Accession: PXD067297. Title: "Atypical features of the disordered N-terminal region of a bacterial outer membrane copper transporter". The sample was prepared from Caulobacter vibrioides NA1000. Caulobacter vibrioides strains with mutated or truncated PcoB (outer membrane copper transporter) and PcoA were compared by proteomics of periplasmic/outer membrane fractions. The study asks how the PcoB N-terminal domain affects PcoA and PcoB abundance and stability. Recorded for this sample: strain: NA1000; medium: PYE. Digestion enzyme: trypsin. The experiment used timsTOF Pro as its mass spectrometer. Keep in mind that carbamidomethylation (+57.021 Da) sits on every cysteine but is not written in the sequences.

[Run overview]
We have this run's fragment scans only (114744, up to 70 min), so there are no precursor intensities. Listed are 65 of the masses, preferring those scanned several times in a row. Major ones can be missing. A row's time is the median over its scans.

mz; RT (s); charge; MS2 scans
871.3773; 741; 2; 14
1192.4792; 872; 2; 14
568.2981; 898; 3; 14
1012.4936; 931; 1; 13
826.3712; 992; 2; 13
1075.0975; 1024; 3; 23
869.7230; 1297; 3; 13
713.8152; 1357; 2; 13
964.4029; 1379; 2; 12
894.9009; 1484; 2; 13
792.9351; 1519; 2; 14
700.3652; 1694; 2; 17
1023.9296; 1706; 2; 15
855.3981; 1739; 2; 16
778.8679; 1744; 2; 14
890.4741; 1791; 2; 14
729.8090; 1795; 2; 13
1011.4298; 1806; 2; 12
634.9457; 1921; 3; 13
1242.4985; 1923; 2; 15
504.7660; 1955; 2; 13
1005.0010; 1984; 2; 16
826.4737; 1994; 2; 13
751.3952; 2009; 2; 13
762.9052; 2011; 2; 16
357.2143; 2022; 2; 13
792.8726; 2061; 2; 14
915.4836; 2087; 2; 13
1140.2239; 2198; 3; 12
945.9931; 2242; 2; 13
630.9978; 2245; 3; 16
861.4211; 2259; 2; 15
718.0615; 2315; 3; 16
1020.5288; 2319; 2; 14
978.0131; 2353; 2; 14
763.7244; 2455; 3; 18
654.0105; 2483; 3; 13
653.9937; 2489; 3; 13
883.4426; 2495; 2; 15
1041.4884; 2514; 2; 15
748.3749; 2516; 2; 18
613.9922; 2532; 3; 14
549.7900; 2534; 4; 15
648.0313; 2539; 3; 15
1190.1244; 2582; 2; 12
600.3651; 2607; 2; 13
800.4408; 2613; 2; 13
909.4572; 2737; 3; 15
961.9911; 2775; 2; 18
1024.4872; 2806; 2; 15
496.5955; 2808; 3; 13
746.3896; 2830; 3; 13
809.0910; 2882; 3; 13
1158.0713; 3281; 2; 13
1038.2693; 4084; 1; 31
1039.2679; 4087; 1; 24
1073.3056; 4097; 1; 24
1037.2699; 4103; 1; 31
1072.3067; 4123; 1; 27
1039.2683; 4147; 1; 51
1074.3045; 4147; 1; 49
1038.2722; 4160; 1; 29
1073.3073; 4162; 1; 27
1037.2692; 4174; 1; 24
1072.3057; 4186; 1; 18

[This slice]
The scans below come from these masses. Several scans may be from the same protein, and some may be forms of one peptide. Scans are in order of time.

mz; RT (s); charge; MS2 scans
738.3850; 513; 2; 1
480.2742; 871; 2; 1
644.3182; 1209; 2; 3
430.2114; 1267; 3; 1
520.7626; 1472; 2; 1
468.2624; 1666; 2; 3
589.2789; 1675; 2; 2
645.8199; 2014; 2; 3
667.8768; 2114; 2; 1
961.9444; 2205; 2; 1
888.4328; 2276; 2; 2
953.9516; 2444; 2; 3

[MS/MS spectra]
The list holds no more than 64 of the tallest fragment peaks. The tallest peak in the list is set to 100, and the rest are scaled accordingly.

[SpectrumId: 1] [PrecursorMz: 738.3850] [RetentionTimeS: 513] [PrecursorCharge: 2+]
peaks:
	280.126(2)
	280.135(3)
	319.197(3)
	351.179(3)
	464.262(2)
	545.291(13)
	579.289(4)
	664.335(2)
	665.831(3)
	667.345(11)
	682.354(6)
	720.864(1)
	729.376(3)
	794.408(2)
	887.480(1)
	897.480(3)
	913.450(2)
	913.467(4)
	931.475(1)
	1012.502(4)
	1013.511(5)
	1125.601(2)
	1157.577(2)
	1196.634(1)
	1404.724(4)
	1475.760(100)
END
Explained peaks:
319.197  y3
545.291  y5
682.354  y6
897.480  y8
1012.502  y9
1125.601  y10
1196.634  y11
667.345  y12^2
1404.724  y13
280.135  b3
351.179  b4
464.262  b5
579.289  b6
794.408  b8
931.475  b9
1157.577  b11
664.335  y6-18
913.467  b9-18
729.376  precursor-18^2
1475.760  precursor
1013.511  y9 iso1
Match: AAHALDSKHPEATK 99%

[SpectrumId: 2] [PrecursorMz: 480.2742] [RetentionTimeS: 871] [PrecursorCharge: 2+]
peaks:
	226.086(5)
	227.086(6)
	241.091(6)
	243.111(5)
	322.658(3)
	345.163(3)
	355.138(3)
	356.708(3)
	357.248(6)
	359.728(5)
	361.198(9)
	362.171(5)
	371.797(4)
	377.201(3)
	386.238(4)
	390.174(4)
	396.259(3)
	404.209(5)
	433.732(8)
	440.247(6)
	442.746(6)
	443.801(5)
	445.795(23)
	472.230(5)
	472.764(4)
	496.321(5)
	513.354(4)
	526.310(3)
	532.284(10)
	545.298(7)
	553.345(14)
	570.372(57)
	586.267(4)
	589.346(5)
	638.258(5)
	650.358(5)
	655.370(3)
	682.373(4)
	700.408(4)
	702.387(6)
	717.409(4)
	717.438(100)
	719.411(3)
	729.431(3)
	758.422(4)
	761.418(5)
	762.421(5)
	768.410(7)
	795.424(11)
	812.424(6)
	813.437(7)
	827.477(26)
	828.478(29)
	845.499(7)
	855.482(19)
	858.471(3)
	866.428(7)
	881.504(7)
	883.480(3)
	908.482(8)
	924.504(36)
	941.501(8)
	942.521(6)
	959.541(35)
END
Explained peaks:
357.248  y3
513.354  y4
570.372  y5
717.438  y6
845.499  y7
243.111  b2
390.174  b3
813.437  b7
496.321  y4-17
553.345  y5-17
700.408  y6-17
828.478  y7-17
226.086  b2-17
586.267  b5-17
795.424  b7-18
959.541  precursor
361.198  internal-FGR
Match: NQFGRPLK 99%

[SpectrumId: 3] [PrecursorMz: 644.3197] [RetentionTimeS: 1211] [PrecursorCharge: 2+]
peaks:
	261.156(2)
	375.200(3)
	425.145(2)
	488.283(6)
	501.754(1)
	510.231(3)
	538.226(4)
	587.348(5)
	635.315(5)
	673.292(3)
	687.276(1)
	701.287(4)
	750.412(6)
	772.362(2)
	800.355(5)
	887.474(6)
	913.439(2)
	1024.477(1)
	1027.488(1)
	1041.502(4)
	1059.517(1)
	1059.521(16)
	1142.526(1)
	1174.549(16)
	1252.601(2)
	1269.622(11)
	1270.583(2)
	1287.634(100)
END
Explained peaks:
261.156  y3
375.200  y4
488.283  y5
587.348  y6
750.412  y7
887.474  y8
501.754  y9^2
1059.521  y10
1174.549  y11
538.226  b5
701.287  b6
800.355  b7
913.439  b8
1027.488  b9
1041.502  y10-18
510.231  a5
673.292  a6
772.362  a7
635.315  precursor-18^2
1287.634  precursor
Match: LDGDHYVLNGGK 99%

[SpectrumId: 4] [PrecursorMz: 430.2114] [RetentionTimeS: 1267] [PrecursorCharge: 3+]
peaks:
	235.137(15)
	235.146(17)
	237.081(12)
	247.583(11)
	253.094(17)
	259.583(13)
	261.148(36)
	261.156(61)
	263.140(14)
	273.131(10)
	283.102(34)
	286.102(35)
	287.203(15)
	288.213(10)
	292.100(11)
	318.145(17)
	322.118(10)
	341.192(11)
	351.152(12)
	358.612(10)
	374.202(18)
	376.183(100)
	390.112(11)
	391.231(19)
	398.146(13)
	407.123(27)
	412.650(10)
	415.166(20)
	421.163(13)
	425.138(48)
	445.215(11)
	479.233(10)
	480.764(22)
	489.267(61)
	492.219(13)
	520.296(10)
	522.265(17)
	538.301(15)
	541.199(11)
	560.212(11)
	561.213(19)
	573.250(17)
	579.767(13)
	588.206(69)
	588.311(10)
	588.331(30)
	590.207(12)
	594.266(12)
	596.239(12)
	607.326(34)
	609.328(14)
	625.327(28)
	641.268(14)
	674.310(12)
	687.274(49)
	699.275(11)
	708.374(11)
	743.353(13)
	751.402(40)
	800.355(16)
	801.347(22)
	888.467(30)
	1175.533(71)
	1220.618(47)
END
Relative to scan 3, the neutral mass is about 0.99 Da heavier. Shared peaks include that scan's b7 and y3. Moved by the same mass: that scan's y4 to 376.183, y5 to 489.267, y6 to 588.331, y7 to 751.402, y8 to 888.467.
Explained peaks:
261.156  y3
376.183  y4
489.267  y5
588.331  y6
751.402  y7
888.467  y8
1175.533  y11
351.152  b6^2
800.355  b7
579.767  y11-17^2
Match: LDGDHYVLN[Deamidated]GGK 99%

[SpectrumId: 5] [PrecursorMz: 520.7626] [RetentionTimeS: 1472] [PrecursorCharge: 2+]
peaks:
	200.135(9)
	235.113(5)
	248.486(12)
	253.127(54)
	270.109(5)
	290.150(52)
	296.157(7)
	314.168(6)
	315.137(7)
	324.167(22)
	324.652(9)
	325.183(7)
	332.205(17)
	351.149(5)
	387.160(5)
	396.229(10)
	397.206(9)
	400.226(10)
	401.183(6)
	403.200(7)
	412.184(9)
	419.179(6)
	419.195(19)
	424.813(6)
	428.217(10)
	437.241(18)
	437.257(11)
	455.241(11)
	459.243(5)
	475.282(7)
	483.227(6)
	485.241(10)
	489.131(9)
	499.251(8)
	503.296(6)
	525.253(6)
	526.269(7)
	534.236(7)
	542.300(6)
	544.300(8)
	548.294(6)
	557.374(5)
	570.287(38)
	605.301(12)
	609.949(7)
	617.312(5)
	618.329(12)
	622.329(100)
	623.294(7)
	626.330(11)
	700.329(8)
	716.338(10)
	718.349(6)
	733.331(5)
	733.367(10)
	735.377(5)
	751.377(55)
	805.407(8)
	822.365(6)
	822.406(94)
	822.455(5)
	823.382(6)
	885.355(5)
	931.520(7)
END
Explained peaks:
253.127  y2
324.167  y3
437.257  y4
622.329  y6
751.377  y7
822.406  y8
485.241  y9^2
290.150  b3
419.195  b4
605.301  y6-17
733.367  y7-18
403.200  y8-17^2
401.183  b4-18
700.329  b7-17
Match: AFAEGQLAPH 99%

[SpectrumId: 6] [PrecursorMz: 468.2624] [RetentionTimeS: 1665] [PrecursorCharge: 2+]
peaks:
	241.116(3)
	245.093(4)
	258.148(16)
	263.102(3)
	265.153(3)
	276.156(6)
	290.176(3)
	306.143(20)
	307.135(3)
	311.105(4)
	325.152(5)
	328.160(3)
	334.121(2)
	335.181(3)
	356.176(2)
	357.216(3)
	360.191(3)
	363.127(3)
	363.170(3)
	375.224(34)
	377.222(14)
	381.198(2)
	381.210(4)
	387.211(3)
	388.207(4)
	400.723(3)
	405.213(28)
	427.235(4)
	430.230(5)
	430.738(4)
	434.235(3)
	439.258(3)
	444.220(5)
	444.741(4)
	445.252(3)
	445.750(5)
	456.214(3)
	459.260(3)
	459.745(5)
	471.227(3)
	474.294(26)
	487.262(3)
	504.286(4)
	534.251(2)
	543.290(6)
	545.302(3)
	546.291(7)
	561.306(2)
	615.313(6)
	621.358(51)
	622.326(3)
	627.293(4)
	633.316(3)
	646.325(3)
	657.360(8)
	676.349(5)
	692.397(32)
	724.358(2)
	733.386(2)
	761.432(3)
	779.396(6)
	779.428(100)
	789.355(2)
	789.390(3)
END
Explained peaks:
276.156  y2
375.224  y3
474.294  y4
621.358  y5
692.397  y6
779.428  y7
561.306  b6
258.148  y2-18
357.216  y3-18
761.432  y7-18
381.210  y7-18^2
444.220  b5-18
543.290  b6-18
459.260  precursor-18^2
459.745  precursor-17^2
306.143  internal-SAF
405.213  internal-VSAF
Match: GVSAFVVEK 99%

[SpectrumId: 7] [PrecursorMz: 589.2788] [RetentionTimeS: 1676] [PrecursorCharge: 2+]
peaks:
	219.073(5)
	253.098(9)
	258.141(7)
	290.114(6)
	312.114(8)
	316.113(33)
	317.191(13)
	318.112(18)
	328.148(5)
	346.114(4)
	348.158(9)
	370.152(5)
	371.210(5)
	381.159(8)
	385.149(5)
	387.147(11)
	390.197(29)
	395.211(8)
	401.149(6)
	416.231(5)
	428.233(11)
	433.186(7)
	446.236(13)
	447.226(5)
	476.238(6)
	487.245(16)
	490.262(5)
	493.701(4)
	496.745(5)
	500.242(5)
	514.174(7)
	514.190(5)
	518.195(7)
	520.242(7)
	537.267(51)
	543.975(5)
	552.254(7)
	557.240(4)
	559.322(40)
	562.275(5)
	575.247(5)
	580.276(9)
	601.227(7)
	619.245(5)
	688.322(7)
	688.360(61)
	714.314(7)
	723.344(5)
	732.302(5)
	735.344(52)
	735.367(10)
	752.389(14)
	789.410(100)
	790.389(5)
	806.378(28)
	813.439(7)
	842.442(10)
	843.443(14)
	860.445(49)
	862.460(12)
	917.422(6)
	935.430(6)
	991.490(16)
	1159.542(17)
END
Explained peaks:
317.191  y3
446.236  y4
559.322  y5
688.360  y6
789.410  y7
395.211  y7^2
860.445  y8
991.490  y9
318.112  b3
619.245  b6
428.233  y4-18
842.442  y8-18
487.245  y9-18^2
601.227  b6-18
714.314  b7-18
290.114  a3
580.276  precursor-18^2
Match: ADMATELEAAR 99%

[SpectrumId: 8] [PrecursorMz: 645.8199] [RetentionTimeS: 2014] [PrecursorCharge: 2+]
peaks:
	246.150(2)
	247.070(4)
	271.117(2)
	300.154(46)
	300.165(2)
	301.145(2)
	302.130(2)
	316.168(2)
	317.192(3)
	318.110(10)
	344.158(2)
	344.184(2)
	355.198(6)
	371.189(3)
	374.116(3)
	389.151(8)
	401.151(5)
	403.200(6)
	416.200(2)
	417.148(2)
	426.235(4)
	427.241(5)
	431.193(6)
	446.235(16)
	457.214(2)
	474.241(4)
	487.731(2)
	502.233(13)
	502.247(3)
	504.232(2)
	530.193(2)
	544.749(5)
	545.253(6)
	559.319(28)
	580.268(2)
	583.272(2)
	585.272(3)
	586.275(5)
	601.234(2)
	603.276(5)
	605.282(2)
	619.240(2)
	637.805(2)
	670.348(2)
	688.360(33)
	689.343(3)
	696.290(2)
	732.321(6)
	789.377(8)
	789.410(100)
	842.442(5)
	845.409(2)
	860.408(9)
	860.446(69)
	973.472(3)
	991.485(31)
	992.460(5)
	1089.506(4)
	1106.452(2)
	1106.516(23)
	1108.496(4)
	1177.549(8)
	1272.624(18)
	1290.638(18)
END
Against scan 7, this peptide measures about 113.08 Da heavier. Shared peaks include that scan's y3, y4, y5, y6, y7, y8 and y9. Shifted by that mass: scan 7's b3 to 431.193 (b4 here), b6 to 732.321 (b7 here).
Explained peaks:
317.192  y3
446.235  y4
559.319  y5
688.360  y6
789.410  y7
860.446  y8
991.485  y9
1106.516  y10
1177.549  y11
300.154  b3
431.193  b4
502.233  b5
603.276  b6
732.321  b7
845.409  b8
300.165  y3-17
670.348  y6-18
842.442  y8-18
973.472  y9-18
487.731  y9-17^2
544.749  y10-18^2
545.253  y10-17^2
580.268  y11-18^2
585.272  b6-18
403.200  a4
1290.638  precursor
318.110  internal-ADM
389.151  internal-ADMA
Match: LADMATELEAAR 99%

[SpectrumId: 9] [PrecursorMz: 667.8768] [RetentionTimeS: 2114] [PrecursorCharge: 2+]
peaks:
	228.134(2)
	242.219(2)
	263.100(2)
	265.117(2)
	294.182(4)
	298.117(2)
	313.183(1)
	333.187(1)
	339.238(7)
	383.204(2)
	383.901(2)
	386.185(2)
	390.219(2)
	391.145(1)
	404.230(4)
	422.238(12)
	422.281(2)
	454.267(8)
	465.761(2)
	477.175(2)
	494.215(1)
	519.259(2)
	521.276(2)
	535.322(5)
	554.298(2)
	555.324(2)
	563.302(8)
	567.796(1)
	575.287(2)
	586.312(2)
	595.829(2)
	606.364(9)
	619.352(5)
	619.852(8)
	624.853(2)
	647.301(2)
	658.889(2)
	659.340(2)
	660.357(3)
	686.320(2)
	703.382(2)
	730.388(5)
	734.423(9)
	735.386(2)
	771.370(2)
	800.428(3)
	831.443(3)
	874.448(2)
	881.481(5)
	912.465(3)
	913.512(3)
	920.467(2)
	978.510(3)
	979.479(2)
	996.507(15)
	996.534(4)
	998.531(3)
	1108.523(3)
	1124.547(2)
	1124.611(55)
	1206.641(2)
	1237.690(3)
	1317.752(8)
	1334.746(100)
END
Explained peaks:
294.182  y2
422.238  y3
535.322  y4
606.364  y5
734.423  y6
881.481  y7
996.507  y8
1124.611  y9
1237.690  y10
619.352  y10^2
339.238  b3
454.267  b4
800.428  b7
913.512  b8
404.230  y3-18
978.510  y8-18
979.479  y8-17
554.298  y9-17^2
586.312  b10-17^2
1334.746  precursor
263.100  internal-DF
313.183  internal-QAL
519.259  internal-KDFQ
619.852  y10^2 iso1
Match: PLKDFQALQFK 99%

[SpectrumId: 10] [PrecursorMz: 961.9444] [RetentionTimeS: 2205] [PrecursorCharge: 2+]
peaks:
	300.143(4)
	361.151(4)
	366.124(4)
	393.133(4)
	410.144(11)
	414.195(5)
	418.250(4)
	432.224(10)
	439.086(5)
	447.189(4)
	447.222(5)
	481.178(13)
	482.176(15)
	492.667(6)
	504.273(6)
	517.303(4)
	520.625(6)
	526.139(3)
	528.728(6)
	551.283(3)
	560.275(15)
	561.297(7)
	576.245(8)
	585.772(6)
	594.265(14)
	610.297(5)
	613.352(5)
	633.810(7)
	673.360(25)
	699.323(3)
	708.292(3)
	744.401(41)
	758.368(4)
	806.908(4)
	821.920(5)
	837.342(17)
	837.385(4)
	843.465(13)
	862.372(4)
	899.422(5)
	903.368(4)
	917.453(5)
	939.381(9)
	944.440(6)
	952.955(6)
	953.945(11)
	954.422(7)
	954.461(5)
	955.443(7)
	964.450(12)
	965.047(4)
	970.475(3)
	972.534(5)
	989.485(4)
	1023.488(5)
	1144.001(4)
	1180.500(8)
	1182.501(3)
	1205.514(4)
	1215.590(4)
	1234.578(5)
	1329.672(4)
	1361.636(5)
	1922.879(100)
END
Explained peaks:
432.224  y4
560.275  y5
673.360  y6
744.401  y7
843.465  y8
1215.590  y11
410.144  b3
481.178  b4
594.265  b5
708.292  b6
837.342  b7
821.920  y15-18^2
576.245  b5-18
952.955  precursor-18^2
1922.879  precursor
414.195  internal-DQVA
447.222  internal-DFAL
Match: M[Oxidation]DFALNEDQVAIQDAAR 99%

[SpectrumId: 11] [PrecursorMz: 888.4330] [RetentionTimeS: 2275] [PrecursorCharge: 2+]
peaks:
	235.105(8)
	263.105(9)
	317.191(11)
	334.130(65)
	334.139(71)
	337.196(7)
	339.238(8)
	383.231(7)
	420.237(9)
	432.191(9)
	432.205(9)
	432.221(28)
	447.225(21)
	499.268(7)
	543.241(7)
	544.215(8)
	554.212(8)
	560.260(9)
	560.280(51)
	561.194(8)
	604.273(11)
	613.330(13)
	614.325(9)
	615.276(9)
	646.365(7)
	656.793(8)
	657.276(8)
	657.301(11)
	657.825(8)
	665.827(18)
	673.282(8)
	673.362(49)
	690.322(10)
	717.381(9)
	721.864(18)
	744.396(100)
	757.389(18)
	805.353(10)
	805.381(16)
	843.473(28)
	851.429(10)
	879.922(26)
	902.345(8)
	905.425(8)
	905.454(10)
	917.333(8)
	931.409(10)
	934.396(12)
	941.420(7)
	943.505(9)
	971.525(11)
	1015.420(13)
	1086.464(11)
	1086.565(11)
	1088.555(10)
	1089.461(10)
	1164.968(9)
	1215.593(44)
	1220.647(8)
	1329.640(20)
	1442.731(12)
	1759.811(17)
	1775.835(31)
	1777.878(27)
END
Against scan 10, the neutral mass is about 147.02 Da lighter. Recurring here: that scan's y4, y5, y6, y7, y8 and y11. Moved by the same mass: scan 10's b7 to 690.322 (b6 here).
Explained peaks:
317.191  y3
432.221  y4
560.280  y5
673.362  y6
744.396  y7
843.473  y8
971.525  y9
1086.565  y10
1215.593  y11
1329.640  y12
1442.731  y13
721.864  y13^2
757.389  y14^2
263.105  b2
334.139  b3
447.225  b4
690.322  b6
673.282  b6-17
1015.420  b9-17
1086.464  b10-17
235.105  a2
879.922  precursor-17^2
Match: DFALNEDQVAIQDAAR 99%

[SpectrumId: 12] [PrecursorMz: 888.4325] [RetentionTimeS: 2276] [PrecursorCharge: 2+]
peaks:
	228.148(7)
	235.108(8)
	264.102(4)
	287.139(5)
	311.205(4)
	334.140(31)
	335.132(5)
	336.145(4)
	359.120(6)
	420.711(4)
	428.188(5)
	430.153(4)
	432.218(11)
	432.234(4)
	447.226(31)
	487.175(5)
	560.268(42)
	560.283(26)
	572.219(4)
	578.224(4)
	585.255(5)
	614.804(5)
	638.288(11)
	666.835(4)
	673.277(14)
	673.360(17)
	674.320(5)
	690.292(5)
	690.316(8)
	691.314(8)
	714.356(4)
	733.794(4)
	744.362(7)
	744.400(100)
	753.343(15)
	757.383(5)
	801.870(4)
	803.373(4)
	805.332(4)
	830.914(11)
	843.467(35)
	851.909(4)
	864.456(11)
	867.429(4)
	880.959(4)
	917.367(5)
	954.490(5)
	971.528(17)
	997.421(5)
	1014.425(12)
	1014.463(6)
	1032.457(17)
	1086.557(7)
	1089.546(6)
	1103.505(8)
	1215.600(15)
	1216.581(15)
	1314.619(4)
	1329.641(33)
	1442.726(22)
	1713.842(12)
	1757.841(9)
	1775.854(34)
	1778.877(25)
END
Same precursor as scan 11 and at about the same time. Shared peaks include that scan's y7, y8, y9, y10, y11, y12, y13 and y14^2.
Explained peaks:
432.218  y4
560.283  y5
673.360  y6
744.400  y7
843.467  y8
971.528  y9
1086.557  y10
1215.600  y11
1329.641  y12
1442.726  y13
757.383  y14^2
830.914  y15^2
334.140  b3
447.226  b4
690.316  b6
805.332  b7
1032.457  b9
1103.505  b10
1216.581  b11
954.490  y9-17
673.277  b6-17
1014.463  b9-18
235.108  a2
1775.854  precursor
359.120  internal-NED
487.175  internal-NEDQ
Match: DFALNEDQVAIQDAAR 99%

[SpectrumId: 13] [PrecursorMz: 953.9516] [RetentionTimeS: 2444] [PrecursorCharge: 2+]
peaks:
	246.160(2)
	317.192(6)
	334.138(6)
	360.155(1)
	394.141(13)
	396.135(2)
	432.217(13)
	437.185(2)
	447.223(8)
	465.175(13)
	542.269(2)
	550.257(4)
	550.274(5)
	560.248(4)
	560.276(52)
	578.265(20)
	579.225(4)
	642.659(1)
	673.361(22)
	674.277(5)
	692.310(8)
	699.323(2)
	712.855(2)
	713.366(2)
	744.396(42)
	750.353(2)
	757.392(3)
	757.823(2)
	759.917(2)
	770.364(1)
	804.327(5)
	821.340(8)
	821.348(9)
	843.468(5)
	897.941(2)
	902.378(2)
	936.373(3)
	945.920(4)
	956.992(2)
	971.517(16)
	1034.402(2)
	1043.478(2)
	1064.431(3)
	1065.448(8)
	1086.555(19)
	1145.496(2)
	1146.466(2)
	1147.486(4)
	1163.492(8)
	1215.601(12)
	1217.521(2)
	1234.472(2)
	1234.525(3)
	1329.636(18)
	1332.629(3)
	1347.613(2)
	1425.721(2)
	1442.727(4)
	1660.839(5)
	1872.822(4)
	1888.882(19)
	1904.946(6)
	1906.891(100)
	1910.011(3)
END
Against scan 10, the neutral mass is about 15.99 Da lighter. The peaks in common include scan 10's y4, y5, y6, y7, y8 and y11. Moved by the same mass: that scan's b5 to 578.265, b6 to 692.310, b7 to 821.348.
Explained peaks:
246.160  y2
317.192  y3
432.217  y4
560.276  y5
673.361  y6
744.396  y7
843.468  y8
971.517  y9
1086.555  y10
1215.601  y11
1329.636  y12
1442.727  y13
757.392  y14^2
1660.839  y15
394.141  b3
465.175  b4
578.265  b5
692.310  b6
821.348  b7
936.373  b8
1064.431  b9
1163.492  b10
1234.525  b11
1347.613  b12
542.269  y5-18
1425.721  y13-17
712.855  y13-18^2
713.366  y13-17^2
560.248  b5-18
804.327  b7-17
1145.496  b10-18
1146.466  b10-17
1217.521  b11-17
437.185  a4
1906.891  precursor
334.138  internal-DFA
447.223  internal-DFAL
Match: MDFALNEDQVAIQDAAR 99%

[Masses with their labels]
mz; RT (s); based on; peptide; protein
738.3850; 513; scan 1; AAHALDSKHPEATK; Acyl-CoA dehydrogenase, short-chain specific (A0A0H3C6G8)
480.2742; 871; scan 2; NQFGRPLK; Acyl-CoA dehydrogenase, short-chain specific (A0A0H3C6G8)
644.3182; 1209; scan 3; LDGDHYVLNGGK; Acyl-CoA dehydrogenase, short-chain specific (A0A0H3C6G8)
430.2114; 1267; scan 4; LDGDHYVLN[Deamidated]GGK; Acyl-CoA dehydrogenase, short-chain specific (A0A0H3C6G8)
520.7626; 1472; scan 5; AFAEGQLAPH; Acyl-CoA dehydrogenase, short-chain specific (A0A0H3C6G8)
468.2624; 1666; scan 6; GVSAFVVEK; Acyl-CoA dehydrogenase, short-chain specific (A0A0H3C6G8)
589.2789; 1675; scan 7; ADMATELEAAR; Acyl-CoA dehydrogenase, short-chain specific (A0A0H3C6G8)
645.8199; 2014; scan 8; LADMATELEAAR; Acyl-CoA dehydrogenase, short-chain specific (A0A0H3C6G8)
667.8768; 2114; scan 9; PLKDFQALQFK; Acyl-CoA dehydrogenase, short-chain specific (A0A0H3C6G8)
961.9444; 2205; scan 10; M[Oxidation]DFALNEDQVAIQDAAR; Acyl-CoA dehydrogenase, short-chain specific (A0A0H3C6G8)
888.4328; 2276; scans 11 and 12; DFALNEDQVAIQDAAR; Acyl-CoA dehydrogenase, short-chain specific (A0A0H3C6G8)
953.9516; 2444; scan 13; MDFALNEDQVAIQDAAR; Acyl-CoA dehydrogenase, short-chain specific (A0A0H3C6G8)

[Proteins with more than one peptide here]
- Scans 1, 2, 3, 4, 5, 6, 7, 8, 9, 10, 11, 12 and 13: 10 peptides of Acyl-CoA dehydrogenase, short-chain specific (CCNA_01412, A0A0H3C6G8). These scans cover residues 3-29, 144-155, 180-188, 269-296 and 302-315 of its 381 residues.